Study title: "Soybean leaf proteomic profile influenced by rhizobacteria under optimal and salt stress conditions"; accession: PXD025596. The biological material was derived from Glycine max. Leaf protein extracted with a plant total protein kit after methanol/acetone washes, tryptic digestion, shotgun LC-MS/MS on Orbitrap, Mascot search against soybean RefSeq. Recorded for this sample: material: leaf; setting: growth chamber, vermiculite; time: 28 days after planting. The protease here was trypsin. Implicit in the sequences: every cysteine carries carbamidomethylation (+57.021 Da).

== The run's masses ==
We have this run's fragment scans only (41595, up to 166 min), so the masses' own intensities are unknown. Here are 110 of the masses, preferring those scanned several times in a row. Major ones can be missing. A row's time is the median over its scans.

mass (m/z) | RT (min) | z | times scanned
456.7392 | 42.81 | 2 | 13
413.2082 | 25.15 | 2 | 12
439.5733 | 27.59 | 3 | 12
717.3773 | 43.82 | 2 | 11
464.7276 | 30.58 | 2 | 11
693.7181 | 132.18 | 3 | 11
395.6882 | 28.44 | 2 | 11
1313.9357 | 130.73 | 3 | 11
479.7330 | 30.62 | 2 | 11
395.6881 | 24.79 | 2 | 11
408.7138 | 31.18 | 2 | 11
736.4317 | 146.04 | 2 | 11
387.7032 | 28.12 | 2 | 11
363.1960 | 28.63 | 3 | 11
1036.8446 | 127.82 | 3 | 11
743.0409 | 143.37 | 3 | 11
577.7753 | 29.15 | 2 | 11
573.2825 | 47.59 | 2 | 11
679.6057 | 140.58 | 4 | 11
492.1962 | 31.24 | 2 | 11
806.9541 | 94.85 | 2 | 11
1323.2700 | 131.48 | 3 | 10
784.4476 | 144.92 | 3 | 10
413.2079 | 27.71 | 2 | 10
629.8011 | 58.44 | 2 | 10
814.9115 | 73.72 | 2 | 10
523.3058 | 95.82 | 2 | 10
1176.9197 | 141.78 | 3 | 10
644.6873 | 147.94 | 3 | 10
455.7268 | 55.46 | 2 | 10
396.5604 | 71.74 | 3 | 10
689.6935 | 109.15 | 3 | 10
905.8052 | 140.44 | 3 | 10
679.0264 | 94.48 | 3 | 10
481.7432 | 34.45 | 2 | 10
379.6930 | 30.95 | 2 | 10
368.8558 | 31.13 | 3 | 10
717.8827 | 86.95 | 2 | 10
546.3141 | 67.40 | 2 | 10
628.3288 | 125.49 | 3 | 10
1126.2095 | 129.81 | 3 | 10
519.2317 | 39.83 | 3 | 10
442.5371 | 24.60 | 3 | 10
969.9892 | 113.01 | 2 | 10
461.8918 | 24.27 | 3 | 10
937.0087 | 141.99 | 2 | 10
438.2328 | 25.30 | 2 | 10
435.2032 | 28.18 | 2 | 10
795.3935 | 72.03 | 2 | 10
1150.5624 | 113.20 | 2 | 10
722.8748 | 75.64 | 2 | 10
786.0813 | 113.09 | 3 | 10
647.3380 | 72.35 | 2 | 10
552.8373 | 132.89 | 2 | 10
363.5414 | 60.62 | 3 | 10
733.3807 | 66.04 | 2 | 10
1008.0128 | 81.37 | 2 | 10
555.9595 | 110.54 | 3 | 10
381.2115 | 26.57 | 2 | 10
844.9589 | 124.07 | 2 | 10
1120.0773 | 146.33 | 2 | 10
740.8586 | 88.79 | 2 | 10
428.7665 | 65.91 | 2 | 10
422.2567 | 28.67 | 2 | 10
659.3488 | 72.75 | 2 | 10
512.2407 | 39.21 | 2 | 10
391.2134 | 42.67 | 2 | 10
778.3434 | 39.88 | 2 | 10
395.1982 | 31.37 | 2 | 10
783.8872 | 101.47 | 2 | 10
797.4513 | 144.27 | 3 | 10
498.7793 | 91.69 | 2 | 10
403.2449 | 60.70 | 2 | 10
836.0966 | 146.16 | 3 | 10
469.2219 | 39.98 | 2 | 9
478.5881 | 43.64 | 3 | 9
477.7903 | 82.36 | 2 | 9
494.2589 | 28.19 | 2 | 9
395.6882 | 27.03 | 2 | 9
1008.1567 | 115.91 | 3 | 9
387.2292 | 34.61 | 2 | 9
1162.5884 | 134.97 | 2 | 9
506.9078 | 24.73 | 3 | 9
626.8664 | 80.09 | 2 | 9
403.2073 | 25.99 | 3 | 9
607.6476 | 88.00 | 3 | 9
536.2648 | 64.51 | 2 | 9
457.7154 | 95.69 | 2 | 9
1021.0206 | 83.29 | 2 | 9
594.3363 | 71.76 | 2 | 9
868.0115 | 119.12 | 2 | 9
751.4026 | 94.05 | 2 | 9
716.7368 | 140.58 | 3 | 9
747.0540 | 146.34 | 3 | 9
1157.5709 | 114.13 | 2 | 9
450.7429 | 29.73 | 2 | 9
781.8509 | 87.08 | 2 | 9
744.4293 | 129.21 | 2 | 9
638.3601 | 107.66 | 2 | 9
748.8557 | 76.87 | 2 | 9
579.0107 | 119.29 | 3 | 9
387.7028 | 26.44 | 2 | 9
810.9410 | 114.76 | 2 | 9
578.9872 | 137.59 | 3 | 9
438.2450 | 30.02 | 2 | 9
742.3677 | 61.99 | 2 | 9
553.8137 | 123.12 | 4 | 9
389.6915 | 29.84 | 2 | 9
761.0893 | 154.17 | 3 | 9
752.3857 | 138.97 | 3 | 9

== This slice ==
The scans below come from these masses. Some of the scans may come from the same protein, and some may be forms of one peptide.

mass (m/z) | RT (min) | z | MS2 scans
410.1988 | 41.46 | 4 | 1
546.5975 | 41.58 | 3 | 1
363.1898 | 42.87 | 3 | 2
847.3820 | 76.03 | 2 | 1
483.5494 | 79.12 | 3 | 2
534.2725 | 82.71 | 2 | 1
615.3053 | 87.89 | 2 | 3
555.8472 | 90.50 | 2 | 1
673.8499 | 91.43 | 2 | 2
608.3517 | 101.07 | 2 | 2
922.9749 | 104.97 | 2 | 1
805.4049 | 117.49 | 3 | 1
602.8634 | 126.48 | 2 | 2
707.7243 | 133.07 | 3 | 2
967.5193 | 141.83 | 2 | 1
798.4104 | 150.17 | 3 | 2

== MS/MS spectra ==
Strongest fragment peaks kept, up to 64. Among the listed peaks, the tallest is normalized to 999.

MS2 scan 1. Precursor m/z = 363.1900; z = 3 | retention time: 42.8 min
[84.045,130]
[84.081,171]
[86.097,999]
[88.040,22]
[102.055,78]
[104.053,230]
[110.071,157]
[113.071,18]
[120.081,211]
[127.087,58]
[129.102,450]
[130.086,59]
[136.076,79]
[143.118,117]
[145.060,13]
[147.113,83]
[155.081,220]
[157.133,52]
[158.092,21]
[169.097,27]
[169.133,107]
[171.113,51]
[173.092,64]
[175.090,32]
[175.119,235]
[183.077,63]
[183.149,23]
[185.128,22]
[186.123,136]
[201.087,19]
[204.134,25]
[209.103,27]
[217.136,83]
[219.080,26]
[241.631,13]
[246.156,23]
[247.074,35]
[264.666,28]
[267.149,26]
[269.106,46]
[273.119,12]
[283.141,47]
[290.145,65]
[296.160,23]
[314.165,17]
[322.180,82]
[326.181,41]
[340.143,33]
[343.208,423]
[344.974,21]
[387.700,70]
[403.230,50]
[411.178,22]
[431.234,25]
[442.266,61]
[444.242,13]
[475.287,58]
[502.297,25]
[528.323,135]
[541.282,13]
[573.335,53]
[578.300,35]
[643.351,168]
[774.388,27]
Likeliest peptide: EALMDGKPAR
Conf.: confident
Explained peaks: y1 (175.119), y2 (246.156), y3 (343.208), y5 (528.323), y5^2 (264.666), y6 (643.351), y6^2 (322.180), y7 (774.388), y7^2 (387.700), y8^2 (444.242), b2 (201.087), y1-NH3 (158.092), y3-NH3 (326.181), b2-H2O (183.077), b3-H2O (296.160), a1 (102.055), a2 (173.092), int. AL-CO (157.133), int. PA (169.097), int. AL (185.128), int. GK (186.123), int. MD-CO (219.080), int. MD (247.074), imm E-H2O (84.045), imm K-NH3 (84.081), imm L/I (86.097), imm D (88.040), imm M (104.053)

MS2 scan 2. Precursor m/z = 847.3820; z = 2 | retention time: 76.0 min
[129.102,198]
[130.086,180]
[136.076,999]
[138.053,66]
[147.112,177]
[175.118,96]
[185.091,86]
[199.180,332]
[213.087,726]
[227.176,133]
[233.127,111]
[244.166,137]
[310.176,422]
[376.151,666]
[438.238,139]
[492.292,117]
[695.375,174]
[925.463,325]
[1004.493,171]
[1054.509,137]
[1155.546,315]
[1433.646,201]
Likeliest peptide: YPDYTETESGLQYK
Conf.: confident
Explained peaks: y1 (147.112), y2 (310.176), y3 (438.238), y6 (695.375), y8 (925.463), y9 (1054.509), y10 (1155.546), y12 (1433.646), b3 (376.151), y1-H2O (129.102), y1-NH3 (130.086), a2 (233.127), int. PD-CO (185.091), int. PD (213.087), imm Y (136.076)

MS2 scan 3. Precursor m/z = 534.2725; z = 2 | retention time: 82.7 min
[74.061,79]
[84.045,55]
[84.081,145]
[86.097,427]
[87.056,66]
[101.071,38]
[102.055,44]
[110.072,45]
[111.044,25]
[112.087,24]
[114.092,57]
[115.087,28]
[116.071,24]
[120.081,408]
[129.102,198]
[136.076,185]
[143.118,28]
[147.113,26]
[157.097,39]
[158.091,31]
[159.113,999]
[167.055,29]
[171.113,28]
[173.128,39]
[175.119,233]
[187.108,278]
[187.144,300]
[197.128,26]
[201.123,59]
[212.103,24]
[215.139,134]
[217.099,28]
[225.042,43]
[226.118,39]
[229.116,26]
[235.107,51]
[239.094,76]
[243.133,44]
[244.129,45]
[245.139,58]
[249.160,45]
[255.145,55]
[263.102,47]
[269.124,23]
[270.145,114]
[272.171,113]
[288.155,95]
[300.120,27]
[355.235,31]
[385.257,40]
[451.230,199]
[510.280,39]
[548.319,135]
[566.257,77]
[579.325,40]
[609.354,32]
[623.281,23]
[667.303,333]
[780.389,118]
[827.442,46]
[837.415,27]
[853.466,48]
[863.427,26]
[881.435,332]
Likeliest peptide: SVTLTDFER
Conf.: confident
Explained peaks: y1 (175.119), y3 (451.230), y4 (566.257), y5 (667.303), y6 (780.389), y7 (881.435), b2 (187.108), b3 (288.155), y1-NH3 (158.091), y7-H2O (863.427), b3-H2O (270.145), a2 (159.113), int. VT-CO (173.128), int. TL-CO (187.144), int. TL-H2O (197.128), int. VT (201.123), int. TL (215.139), int. DF-CO (235.107), int. DF (263.102), imm T (74.061), imm E-H2O (84.045), imm L/I (86.097), imm E (102.055), imm R-NH3 (112.087), imm F (120.081)

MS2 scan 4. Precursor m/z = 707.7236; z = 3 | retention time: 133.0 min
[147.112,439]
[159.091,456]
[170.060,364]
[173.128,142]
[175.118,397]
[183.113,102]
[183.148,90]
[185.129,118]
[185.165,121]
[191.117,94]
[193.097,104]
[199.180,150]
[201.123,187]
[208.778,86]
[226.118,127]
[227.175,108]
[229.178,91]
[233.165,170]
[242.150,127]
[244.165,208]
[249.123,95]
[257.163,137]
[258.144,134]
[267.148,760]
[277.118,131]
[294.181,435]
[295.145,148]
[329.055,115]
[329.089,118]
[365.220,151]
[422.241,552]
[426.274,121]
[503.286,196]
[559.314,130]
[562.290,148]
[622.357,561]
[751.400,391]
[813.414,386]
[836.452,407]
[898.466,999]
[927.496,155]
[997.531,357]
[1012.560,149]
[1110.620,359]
Likeliest peptide: VKEEAQQLALIFETVGAFK
Conf.: confident
Explained peaks: y1 (147.112), y2 (294.181), y3 (365.220), y3^2 (183.113), y4 (422.241), y6 (622.357), y7 (751.400), y8 (898.466), b7 (813.414), b9 (997.531), b10 (1110.620), int. TV-CO (173.128), int. LA (185.129), int. LI-CO (199.180), int. TV (201.123), int. LI (227.175), int. QL (242.150), int. FE-CO (249.123), int. KE (258.144), int. FE (277.118), int. QLAL (426.274), int. LIFE (503.286)

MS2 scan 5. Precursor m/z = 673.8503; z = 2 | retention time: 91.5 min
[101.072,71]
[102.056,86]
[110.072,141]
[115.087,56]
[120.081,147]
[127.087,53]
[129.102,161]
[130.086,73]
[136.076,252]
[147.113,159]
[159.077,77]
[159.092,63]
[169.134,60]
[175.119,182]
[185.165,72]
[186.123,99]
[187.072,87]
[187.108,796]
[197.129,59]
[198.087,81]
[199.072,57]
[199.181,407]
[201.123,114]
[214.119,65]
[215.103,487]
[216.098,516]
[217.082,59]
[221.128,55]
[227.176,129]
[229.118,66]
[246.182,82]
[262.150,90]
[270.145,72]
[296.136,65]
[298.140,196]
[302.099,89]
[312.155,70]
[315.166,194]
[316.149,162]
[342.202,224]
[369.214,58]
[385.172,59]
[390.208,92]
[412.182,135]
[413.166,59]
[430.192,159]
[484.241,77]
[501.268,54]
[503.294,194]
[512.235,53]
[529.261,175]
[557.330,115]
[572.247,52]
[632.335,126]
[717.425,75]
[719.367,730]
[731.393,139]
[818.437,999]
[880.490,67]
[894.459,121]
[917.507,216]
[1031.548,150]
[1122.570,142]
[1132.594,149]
Likeliest peptide: DVTNVVSELQSR
Conf.: confident
Explained peaks: y1 (175.119), y2 (262.150), y3 (390.208), y4 (503.294), y5 (632.335), y6 (719.367), y7 (818.437), y8 (917.507), y9 (1031.548), y10 (1132.594), b2 (215.103), b3 (316.149), b4 (430.192), b5 (529.261), b3-H2O (298.140), b4-H2O (412.182), b4-NH3 (413.166), b5-NH3 (512.235), a2 (187.108), a5 (501.268), int. NV-CO (186.123), int. TN-H2O (198.087), int. SE-H2O (199.072), int. VT (201.123), int. NV (214.119), int. TN (216.098), int. SE (217.082), int. VTN (315.166), imm Q (101.072), imm E (102.056)

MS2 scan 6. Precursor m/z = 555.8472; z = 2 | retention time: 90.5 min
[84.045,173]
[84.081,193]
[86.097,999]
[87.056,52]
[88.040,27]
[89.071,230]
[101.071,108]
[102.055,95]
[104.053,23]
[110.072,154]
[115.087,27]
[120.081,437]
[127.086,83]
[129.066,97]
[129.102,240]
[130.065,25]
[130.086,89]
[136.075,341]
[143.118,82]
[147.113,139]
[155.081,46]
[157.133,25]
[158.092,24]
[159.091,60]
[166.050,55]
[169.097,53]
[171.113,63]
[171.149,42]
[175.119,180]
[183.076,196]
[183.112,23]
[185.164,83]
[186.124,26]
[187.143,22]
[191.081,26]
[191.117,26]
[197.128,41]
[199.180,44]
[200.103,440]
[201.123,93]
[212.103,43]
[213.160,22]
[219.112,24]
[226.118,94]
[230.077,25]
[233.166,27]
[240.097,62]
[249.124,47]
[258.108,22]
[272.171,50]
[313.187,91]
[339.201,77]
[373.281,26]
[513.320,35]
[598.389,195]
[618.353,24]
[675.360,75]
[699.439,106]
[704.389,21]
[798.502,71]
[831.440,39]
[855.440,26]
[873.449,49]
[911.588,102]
Likeliest peptide: AQLVTPQLLK
Conf.: confident
Explained peaks: y1 (147.113), y3 (373.281), y5 (598.389), y6 (699.439), y7 (798.502), y8 (911.588), b2 (200.103), b3 (313.187), y1-H2O (129.102), y1-NH3 (130.086), b2-NH3 (183.076), int. PQL (339.201), imm Q-NH3 (84.045), imm K-NH3 (84.081), imm L/I (86.097), imm Q (101.071)

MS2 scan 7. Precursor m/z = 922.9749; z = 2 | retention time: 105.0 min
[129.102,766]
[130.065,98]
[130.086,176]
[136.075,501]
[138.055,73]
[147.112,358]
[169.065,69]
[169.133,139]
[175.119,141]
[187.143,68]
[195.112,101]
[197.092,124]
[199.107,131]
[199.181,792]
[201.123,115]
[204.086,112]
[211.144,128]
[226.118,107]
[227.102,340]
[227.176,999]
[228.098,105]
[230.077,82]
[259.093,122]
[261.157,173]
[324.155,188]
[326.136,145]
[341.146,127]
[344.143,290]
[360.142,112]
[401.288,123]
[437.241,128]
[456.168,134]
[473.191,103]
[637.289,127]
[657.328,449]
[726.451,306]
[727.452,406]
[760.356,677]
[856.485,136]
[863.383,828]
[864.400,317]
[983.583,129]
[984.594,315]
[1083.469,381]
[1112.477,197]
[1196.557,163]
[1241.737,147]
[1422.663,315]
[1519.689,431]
Likeliest peptide: IIVPPELGYPENDFNK
Conf.: confident
Explained peaks: y1 (147.112), y2 (261.157), y5 (637.289), y7 (863.383), y9 (1083.469), y10 (1196.557), y12 (1422.663), y13 (1519.689), y13^2 (760.356), b2 (227.176), y1-H2O (129.102), y1-NH3 (130.086), a2 (199.181), int. PP (195.112), int. PE-CO (199.107), int. PE (227.102), int. ND (230.077), int. PPE (324.155), int. PEN (341.146), int. PPEL (437.241), int. PEND (456.168), imm Y (136.075)

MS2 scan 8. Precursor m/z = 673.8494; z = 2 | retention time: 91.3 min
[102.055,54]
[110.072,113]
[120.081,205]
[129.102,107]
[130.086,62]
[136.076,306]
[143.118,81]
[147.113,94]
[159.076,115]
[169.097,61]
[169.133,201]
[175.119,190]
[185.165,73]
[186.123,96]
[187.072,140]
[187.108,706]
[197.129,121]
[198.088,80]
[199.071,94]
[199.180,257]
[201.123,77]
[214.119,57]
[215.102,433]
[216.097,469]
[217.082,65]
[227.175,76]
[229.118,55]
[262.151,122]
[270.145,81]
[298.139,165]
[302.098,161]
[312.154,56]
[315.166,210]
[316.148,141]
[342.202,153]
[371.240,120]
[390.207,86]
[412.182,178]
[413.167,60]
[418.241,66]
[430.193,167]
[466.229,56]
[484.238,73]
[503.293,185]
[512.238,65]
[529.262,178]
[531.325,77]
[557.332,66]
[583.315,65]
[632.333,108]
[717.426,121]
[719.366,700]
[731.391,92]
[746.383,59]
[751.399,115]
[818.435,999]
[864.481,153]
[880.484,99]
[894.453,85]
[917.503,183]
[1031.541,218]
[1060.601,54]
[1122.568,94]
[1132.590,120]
Same precursor as scan 5 and at about the same time. Recurring here: that scan's y3, y4, y5, y6, y7, y8, y9 and y10.
Likeliest peptide: DVTNVVSELQSR
Conf.: confident
Explained peaks: y1 (175.119), y2 (262.151), y3 (390.207), y4 (503.293), y5 (632.333), y6 (719.366), y7 (818.435), y8 (917.503), y9 (1031.541), y10 (1132.590), b2 (215.102), b3 (316.148), b4 (430.193), b5 (529.262), b3-H2O (298.139), b4-H2O (412.182), b4-NH3 (413.167), b5-NH3 (512.238), a2 (187.108), int. NV-CO (186.123), int. TN-H2O (198.088), int. SE-H2O (199.071), int. VT (201.123), int. NV (214.119), int. TN (216.097), int. SE (217.082), int. VTN (315.166), imm E (102.055)

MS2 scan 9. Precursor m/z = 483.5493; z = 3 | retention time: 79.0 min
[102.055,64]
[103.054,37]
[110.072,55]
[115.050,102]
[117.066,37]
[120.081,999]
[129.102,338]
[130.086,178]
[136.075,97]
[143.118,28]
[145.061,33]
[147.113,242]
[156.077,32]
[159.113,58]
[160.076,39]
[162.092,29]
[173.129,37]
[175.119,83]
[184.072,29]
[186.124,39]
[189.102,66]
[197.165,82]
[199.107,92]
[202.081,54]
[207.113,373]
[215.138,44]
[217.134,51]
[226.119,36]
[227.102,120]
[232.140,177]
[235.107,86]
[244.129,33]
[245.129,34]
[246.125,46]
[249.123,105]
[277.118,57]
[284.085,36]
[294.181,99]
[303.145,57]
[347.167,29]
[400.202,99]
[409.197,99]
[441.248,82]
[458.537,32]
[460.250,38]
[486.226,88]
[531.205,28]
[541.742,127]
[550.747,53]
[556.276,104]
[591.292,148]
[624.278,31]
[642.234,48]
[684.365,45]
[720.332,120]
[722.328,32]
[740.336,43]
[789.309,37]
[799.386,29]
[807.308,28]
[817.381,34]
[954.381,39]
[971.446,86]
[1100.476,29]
Likeliest peptide: GGSFEGDDKDFFK
Conf.: confident
Explained peaks: y1 (147.113), y2 (294.181), y3 (441.248), y4 (556.276), y5 (684.365), y6^2 (400.202), y8 (971.446), y8^2 (486.226), y9^2 (550.747), y10^2 (624.278), b2 (115.050), b3 (202.081), y1-H2O (129.102), y1-NH3 (130.086), y9-H2O^2 (541.742), b3-H2O (184.072), int. GS-CO (117.066), int. GS (145.061), int. SF-CO (207.113), int. SF (235.107), int. DK (244.129), int. FE-CO (249.123), int. FE (277.118), imm E (102.055), imm F (120.081)
Apparently also in the isolation window: FPEMLDGR (2+), giving y1 (175.119), y2 (232.140), b2 (245.129), y3 (347.167), y4 (460.250), y5 (591.292), y6 (720.332), y7 (817.381)

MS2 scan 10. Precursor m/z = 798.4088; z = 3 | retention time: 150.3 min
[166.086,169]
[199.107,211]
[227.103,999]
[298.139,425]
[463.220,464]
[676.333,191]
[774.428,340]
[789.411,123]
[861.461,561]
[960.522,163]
Likeliest peptide: IGYNEVIPAFEEAVSGMALGGIR
Conf.: possible
Explained peaks: y8 (774.428), y9 (861.461), y10 (960.522), b6 (676.333), b7 (789.411)

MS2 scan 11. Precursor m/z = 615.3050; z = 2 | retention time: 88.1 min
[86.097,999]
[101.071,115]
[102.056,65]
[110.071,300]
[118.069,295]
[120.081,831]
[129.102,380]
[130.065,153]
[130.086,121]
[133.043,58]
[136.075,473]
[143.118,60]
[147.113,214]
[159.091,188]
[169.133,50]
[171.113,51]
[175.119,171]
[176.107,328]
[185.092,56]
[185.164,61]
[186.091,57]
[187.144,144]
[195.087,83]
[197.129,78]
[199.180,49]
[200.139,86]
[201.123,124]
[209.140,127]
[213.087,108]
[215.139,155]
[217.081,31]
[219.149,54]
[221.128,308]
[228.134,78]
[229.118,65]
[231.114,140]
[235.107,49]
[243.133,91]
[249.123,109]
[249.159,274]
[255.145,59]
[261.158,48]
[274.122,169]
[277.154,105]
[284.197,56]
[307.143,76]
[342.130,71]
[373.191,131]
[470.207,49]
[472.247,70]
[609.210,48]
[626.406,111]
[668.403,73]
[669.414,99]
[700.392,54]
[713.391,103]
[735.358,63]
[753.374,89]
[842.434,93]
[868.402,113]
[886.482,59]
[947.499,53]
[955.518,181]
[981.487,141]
Likeliest peptide: FTLDESNYIK
Conf.: probable
Explained peaks: y1 (147.113), y6 (753.374), y7 (868.402), y8 (981.487), b2 (249.123), y1-H2O (129.102), y1-NH3 (130.086), y6-H2O (735.358), b2-H2O (231.114), a2 (221.128), imm L/I (86.097), imm E (102.056), imm F (120.081), imm Y (136.075)

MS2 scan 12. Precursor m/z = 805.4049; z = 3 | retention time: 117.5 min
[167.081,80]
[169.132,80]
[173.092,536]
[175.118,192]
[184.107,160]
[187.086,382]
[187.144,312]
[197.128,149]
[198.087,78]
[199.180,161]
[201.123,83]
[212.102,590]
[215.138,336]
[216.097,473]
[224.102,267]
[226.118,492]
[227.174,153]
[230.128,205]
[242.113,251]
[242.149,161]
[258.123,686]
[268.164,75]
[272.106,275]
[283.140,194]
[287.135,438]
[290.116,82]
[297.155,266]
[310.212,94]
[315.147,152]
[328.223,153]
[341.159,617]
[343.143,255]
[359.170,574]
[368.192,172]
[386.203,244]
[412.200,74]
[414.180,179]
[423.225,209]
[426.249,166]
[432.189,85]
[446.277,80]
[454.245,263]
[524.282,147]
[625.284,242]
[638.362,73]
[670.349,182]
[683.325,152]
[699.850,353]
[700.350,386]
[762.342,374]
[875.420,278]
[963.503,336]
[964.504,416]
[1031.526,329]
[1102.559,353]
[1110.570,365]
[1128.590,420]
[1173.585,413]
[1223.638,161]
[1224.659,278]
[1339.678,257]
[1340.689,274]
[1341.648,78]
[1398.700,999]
Likeliest peptide: AWTILAGMTAPQAAGVIHSDFEK
Conf.: probable
Explained peaks: y3 (423.225), y5 (625.284), y6 (762.342), y7 (875.420), y9 (1031.526), y10 (1102.559), y11 (1173.585), y13 (1398.700), y13^2 (699.850), b2 (258.123), b3 (359.170), b3-H2O (341.159), b4-H2O (454.245), b6-H2O (638.362), b12-H2O (1223.638), a2 (230.128), int. LAG (242.149), int. GMT-H2O (272.106), int. GMT (290.116), int. APQ (297.155), int. TIL-H2O (310.212), int. TIL (328.223), int. APQA (368.192), int. PQAAGV (524.282), y13^2 13C (700.350)

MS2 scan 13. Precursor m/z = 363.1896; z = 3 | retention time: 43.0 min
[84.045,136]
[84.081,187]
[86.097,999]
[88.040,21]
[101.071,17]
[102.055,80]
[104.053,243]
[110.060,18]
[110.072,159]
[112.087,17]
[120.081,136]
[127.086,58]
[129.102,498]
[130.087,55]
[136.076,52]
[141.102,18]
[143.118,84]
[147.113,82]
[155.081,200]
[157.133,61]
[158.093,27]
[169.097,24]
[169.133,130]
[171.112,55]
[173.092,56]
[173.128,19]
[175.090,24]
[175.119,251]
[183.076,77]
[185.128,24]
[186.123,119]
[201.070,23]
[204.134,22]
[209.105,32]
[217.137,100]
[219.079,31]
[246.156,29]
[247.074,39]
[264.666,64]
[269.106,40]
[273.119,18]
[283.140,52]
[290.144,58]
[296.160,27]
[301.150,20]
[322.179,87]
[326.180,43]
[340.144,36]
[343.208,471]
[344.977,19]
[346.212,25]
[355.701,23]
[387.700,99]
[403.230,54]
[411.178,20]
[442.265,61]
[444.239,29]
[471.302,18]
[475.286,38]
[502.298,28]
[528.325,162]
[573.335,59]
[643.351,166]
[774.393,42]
Same precursor as scan 1 and at about the same time. Shared peaks include that scan's y3, y5, y5^2, y6, y6^2, y7, y7^2 and y8^2.
Likeliest peptide: EALMDGKPAR
Conf.: confident
Explained peaks: y1 (175.119), y2 (246.156), y3 (343.208), y4 (471.302), y5 (528.325), y5^2 (264.666), y6 (643.351), y6^2 (322.179), y7 (774.393), y7^2 (387.700), y8^2 (444.239), y1-NH3 (158.093), y3-NH3 (326.180), b2-H2O (183.076), b3-H2O (296.160), a1 (102.055), a2 (173.092), int. PA-CO (141.102), int. AL-CO (157.133), int. PA (169.097), int. AL (185.128), int. GK (186.123), int. MD-CO (219.079), int. MD (247.074), int. DGK (301.150), imm E-H2O (84.045), imm K-NH3 (84.081), imm L/I (86.097), imm D (88.040), imm M (104.053), imm R-NH3 (112.087)

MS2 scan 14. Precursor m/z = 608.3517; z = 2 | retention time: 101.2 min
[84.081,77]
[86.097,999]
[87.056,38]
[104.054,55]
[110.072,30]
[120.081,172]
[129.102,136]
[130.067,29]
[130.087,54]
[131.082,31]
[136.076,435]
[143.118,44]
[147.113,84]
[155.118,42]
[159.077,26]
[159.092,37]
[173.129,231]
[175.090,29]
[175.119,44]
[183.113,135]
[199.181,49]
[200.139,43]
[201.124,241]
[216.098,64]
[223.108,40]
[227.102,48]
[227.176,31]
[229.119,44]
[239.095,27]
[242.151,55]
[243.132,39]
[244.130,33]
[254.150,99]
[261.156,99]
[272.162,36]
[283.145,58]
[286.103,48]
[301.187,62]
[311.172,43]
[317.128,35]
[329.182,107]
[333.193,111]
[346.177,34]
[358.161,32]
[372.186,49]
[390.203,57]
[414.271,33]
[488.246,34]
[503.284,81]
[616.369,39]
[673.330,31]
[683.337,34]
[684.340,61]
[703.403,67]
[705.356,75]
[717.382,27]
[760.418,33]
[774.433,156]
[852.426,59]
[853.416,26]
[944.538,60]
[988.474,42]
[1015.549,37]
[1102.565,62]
Likeliest peptide: LSAGIASILENK
Conf.: confident
Explained peaks: y1 (147.113), y2 (261.156), y3 (390.203), y4 (503.284), y5 (616.369), y6 (703.403), y7 (774.433), y9 (944.538), b2 (201.124), b3 (272.162), b4 (329.182), y1-H2O (129.102), y1-NH3 (130.087), y2-NH3 (244.130), y3-H2O (372.186), b2-H2O (183.113), b3-H2O (254.150), b4-H2O (311.172), a2 (173.129), a4 (301.187), int. SA-CO (131.082), int. SA (159.077), int. IL-CO (199.181), int. SAG (216.098), int. IL (227.176), int. AGI (242.151), int. LE (243.132), imm K-NH3 (84.081), imm L/I (86.097), imm N (87.056)

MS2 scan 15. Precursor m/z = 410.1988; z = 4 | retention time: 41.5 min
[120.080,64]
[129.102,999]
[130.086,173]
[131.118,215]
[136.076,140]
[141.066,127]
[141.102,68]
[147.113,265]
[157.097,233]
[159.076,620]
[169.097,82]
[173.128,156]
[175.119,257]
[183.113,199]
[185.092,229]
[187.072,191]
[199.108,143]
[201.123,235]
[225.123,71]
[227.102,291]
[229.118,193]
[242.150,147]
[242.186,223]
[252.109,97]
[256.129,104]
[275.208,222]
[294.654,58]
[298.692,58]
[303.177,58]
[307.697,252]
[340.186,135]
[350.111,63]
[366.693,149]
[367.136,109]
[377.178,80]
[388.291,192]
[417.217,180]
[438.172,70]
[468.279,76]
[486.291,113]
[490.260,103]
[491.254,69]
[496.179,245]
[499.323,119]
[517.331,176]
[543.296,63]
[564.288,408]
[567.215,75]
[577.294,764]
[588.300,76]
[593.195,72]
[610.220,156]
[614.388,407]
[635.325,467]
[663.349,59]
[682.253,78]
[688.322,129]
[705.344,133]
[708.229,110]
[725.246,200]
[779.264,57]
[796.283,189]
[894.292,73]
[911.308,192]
Likeliest peptide: LDADNHENDPELKK
Conf.: probable
Explained peaks: y1 (147.113), y2 (275.208), y3 (388.291), y4 (517.331), y5 (614.388), y5^2 (307.697), y12^2 (705.344), b2 (229.118), y1-H2O (129.102), y1-NH3 (130.086), y4-H2O (499.323), y5-H2O^2 (298.692), a2 (201.123), int. PEL (340.186), int. DNH (367.136), int. ADNH (438.172), int. PELK (468.279), int. DNHE (496.179)

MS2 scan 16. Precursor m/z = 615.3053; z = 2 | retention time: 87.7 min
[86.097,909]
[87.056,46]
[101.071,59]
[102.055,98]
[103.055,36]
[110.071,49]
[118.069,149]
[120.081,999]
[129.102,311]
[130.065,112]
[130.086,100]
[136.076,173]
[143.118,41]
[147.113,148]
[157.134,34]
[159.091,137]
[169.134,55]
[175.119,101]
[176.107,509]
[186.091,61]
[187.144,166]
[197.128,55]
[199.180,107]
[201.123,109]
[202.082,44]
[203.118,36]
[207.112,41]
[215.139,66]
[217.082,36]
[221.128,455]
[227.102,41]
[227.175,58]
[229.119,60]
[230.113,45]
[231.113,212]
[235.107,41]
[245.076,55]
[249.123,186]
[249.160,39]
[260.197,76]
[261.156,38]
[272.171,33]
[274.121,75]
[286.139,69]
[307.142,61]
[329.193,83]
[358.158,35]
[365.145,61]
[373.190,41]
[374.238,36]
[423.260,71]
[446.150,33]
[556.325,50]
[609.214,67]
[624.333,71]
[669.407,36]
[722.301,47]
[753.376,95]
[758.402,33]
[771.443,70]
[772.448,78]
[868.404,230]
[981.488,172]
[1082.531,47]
The same precursor as scan 11 and at about the same time. Shared peaks include scan 11's b2, y1, y6, y7 and y8.
Likeliest peptide: FTLDESNYIK
Conf.: confident
Explained peaks: y1 (147.113), y2 (260.197), y3 (423.260), y5 (624.333), y6 (753.376), y7 (868.404), y8 (981.488), y9 (1082.531), b2 (249.123), y1-H2O (129.102), y1-NH3 (130.086), b2-H2O (231.113), a2 (221.128), int. TL-CO (187.144), int. TL-H2O (197.128), int. LD-CO (201.123), int. SN (202.082), int. TL (215.139), int. ES (217.082), int. LD (229.119), int. DE (245.076), int. LDE (358.158), int. SNY (365.145), int. DESN (446.150), imm L/I (86.097), imm N (87.056), imm E (102.055), imm F (120.081), imm Y (136.076)

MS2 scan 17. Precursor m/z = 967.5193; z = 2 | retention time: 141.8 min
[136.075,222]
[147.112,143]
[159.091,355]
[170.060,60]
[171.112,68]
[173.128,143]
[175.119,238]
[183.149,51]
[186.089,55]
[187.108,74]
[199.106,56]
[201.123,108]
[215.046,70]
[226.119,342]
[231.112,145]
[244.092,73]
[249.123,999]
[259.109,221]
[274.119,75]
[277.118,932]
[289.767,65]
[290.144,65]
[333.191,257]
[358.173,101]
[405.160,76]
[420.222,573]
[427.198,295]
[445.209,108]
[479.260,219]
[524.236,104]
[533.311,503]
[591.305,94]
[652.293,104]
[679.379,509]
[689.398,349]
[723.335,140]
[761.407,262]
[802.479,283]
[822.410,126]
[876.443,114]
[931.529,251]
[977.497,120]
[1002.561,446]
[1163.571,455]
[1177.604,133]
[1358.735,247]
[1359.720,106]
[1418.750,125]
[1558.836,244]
Likeliest peptide: EFVSLDQLAELGVLSWK
Conf.: confident
Explained peaks: y1 (147.112), y2 (333.191), y3 (420.222), y4 (533.311), y6 (689.398), y7 (802.479), y8 (931.529), y9 (1002.561), y12 (1358.735), y14 (1558.836), b2 (277.118), b2-H2O (259.109), b3-H2O (358.173), b4-H2O (445.209), a2 (249.123), int. LG (171.112), int. SL-CO (173.128), int. VS (187.108), int. SL (201.123), int. DQ (244.092), int. SW (274.119), imm W (159.091)

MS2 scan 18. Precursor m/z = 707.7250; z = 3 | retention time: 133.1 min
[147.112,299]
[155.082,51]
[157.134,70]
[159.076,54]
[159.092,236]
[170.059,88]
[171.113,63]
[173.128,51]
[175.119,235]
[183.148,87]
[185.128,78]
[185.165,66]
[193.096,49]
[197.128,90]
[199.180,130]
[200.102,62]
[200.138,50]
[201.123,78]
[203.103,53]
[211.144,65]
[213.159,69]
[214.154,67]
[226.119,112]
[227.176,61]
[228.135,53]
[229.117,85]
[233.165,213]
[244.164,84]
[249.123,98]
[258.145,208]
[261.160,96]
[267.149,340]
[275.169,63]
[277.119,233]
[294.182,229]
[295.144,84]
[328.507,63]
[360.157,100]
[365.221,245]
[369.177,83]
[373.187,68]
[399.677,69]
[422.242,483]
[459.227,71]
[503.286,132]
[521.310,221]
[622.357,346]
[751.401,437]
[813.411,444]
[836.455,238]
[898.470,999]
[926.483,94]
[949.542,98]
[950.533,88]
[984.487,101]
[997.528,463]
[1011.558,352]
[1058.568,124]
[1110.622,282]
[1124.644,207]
Same precursor as scan 4 and at about the same time. Shared peaks include scan 4's b10, y1, y2, y3, y4, y6, y7 and y8.
Likeliest peptide: VKEEAQQLALIFETVGAFK
Conf.: confident
Explained peaks: y1 (147.112), y2 (294.182), y3 (365.221), y4 (422.242), y5 (521.310), y5^2 (261.160), y6 (622.357), y7 (751.401), y8 (898.470), y9 (1011.558), y10 (1124.644), b7 (813.411), b8 (926.483), b9 (997.528), b10 (1110.622), b2-NH3 (211.144), int. LA-CO (157.134), int. TV-CO (173.128), int. LA (185.128), int. LI-CO (199.180), int. AQ (200.102), int. TV (201.123), int. LI (227.176), int. VGA (228.135), int. FE-CO (249.123), int. KE (258.145), int. FE (277.119), int. LIFE (503.286)

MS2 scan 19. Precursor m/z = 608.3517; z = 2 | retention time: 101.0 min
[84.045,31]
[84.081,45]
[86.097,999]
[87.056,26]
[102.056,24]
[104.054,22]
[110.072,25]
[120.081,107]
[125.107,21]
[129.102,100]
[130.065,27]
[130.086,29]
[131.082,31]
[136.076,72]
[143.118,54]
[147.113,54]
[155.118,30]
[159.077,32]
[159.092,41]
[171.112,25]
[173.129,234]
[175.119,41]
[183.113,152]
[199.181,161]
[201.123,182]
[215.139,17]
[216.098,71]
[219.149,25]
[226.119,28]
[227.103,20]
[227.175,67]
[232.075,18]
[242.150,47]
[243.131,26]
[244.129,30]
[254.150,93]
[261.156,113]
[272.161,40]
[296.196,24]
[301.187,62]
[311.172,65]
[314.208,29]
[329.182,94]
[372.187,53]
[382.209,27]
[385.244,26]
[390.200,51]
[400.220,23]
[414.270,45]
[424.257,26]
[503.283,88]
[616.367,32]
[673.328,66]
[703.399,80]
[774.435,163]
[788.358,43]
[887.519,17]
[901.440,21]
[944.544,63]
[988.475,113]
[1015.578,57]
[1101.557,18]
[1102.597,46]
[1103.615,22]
The same precursor as scan 14 and at about the same time. The peaks in common include that scan's y1, y2, y3, y4, y5, y6, y7 and y9.
Likeliest peptide: LSAGIASILENK
Conf.: confident
Explained peaks: y1 (147.113), y2 (261.156), y3 (390.200), y4 (503.283), y5 (616.367), y6 (703.399), y7 (774.435), y8 (887.519), y9 (944.544), y10 (1015.578), b2 (201.123), b3 (272.161), b4 (329.182), y1-H2O (129.102), y1-NH3 (130.086), y2-NH3 (244.129), y3-H2O (372.187), b2-H2O (183.113), b3-H2O (254.150), b4-H2O (311.172), b5-H2O (424.257), a2 (173.129), a4 (301.187), int. SA-CO (131.082), int. GI-CO (143.118), int. SA (159.077), int. GI (171.112), int. IL-CO (199.181), int. SAG (216.098), int. IL (227.175), int. AGI (242.150), int. SIL-H2O (296.196), int. SIL (314.208), int. IASI (385.244), imm E-H2O (84.045), imm K-NH3 (84.081), imm L/I (86.097), imm N (87.056), imm E (102.056)

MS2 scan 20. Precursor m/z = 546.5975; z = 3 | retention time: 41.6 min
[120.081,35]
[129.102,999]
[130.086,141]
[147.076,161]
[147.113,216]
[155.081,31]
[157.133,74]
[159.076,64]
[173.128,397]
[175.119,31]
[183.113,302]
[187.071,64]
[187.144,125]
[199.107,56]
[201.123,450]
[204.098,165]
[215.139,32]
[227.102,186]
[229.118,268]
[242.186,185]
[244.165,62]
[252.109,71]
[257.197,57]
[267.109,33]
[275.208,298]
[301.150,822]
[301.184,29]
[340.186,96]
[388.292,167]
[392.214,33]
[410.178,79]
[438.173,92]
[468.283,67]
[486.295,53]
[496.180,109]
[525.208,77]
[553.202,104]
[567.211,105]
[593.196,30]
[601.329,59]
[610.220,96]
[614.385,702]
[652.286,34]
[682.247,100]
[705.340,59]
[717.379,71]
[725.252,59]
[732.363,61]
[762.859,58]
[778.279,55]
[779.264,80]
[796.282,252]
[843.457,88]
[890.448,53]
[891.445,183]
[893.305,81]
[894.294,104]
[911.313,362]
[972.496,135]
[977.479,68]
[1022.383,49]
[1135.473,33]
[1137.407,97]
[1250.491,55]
The same neutral mass as scan 15, at another charge and at about the same time. Shared peaks include scan 15's b2, y1, y2, y3, y5 and y12^2.
Likeliest peptide: LDADNHENDPELKK
Conf.: confident
Explained peaks: y1 (147.113), y2 (275.208), y3 (388.292), y5 (614.385), y7 (843.457), y8 (972.496), y12^2 (705.340), b2 (229.118), b11 (1250.491), y1-H2O (129.102), y1-NH3 (130.086), y2-H2O (257.197), a2 (201.123), int. PEL (340.186), int. ADNH (438.173), int. PELK (468.283), int. DNHE (496.180)

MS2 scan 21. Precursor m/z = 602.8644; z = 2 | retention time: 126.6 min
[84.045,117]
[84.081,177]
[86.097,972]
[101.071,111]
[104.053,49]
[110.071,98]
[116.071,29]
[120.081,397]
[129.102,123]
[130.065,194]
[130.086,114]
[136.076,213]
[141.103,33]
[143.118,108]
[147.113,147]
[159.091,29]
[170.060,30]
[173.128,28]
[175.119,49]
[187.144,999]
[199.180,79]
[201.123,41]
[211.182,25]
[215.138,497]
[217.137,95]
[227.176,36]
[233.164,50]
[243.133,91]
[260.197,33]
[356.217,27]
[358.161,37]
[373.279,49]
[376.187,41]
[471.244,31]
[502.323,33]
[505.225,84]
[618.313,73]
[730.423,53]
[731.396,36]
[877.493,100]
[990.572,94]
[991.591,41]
Likeliest peptide: TLLFDIELLK
Conf.: confident
Explained peaks: y1 (147.113), y2 (260.197), y3 (373.279), y4 (502.323), y6 (730.423), y7 (877.493), y8 (990.572), b2 (215.138), y1-H2O (129.102), y1-NH3 (130.086), a2 (187.144), int. LL-CO (199.180), int. LL (227.176), int. IE (243.133), int. IEL (356.217), int. DIE (358.161), int. LFD (376.187), int. DIEL (471.244), int. FDIE (505.225), imm E-H2O (84.045), imm K-NH3 (84.081), imm L/I (86.097), imm F (120.081)

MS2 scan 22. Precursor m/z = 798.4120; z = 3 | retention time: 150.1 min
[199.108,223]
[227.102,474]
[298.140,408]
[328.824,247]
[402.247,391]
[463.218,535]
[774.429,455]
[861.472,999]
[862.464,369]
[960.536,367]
Likeliest peptide: IGYNEVIPAFEEAVSGMALGGIR
Conf.: possible
Explained peaks: y4 (402.247), y8 (774.429), y9 (861.472), y10 (960.536)

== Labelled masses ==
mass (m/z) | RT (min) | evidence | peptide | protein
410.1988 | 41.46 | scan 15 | LDADNHENDPELKK | acireductone dioxygenase (Fe(2+)-requiring) (C6SZ14)
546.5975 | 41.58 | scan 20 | LDADNHENDPELKK | acireductone dioxygenase (Fe(2+)-requiring) (C6SZ14)
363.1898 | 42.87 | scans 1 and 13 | EALMDGKPAR | Obg-like ATPase 1 (K7L8F3)
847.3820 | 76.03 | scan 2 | YPDYTETESGLQYK | peptidylprolyl isomerase (A0A0R0F5J4)
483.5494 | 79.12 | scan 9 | GGSFEGDDKDFFK | peptidylprolyl isomerase (A0A0R0F5J4)
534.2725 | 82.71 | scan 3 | SVTLTDFER | Obg-like ATPase 1 (K7L8F3)
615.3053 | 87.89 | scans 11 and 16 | FTLDESNYIK | acireductone dioxygenase (Fe(2+)-requiring) (C6SZ14)
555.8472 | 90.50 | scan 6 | AQLVTPQLLK | Large ribosomal subunit protein bL9c (I1LKZ0)
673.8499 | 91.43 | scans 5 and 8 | DVTNVVSELQSR | Obg-like ATPase 1 (K7L8F3)
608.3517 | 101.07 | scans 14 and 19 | LSAGIASILENK | Macrophage migration inhibitory factor (K7MTP5)
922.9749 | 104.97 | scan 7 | IIVPPELGYPENDFNK | peptidylprolyl isomerase (A0A0R0F5J4)
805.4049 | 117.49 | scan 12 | AWTILAGMTAPQAAGVIHSDFEK | Obg-like ATPase 1 (K7L8F3)
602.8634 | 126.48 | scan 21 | TLLFDIELLK | peptidylprolyl isomerase (A0A0R0F5J4)
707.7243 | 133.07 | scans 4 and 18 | VKEEAQQLALIFETVGAFK | Large ribosomal subunit protein bL9c (I1LKZ0)
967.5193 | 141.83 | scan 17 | EFVSLDQLAELGVLSWK | acireductone dioxygenase (Fe(2+)-requiring) (C6SZ14)
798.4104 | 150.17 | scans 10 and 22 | IGYNEVIPAFEEAVSGMALGGIR (uncertain) | peptidylprolyl isomerase (A0A0R0F5J4), if the peptide is right

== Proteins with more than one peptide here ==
- Scans 1, 3, 5, 8, 12 and 13: 4 peptides of Obg-like ATPase 1 (LOC100500688, K7L8F3). These scans cover residues 224-242, 278-289 and 349-371 of its 420 residues.
- Scans 2, 7, 9 and 21: 4 peptides of peptidylprolyl isomerase (LOC100797411, A0A0R0F5J4). These scans cover residues 95-108, 148-160, 187-202 and 229-238 of its 242 residues. Scans 10 and 22 may belong here too.
- Scans 4, 6 and 18: 2 peptides of Large ribosomal subunit protein bL9c (GLYMA_11G192500, I1LKZ0). These scans cover residues 86-95 and 111-129 of its 198 residues.
- Scans 11, 15, 16, 17 and 20: 3 peptides of acireductone dioxygenase (Fe(2+)-requiring) (C6SZ14). These scans cover residues 35-65 and 146-155 of its 223 residues.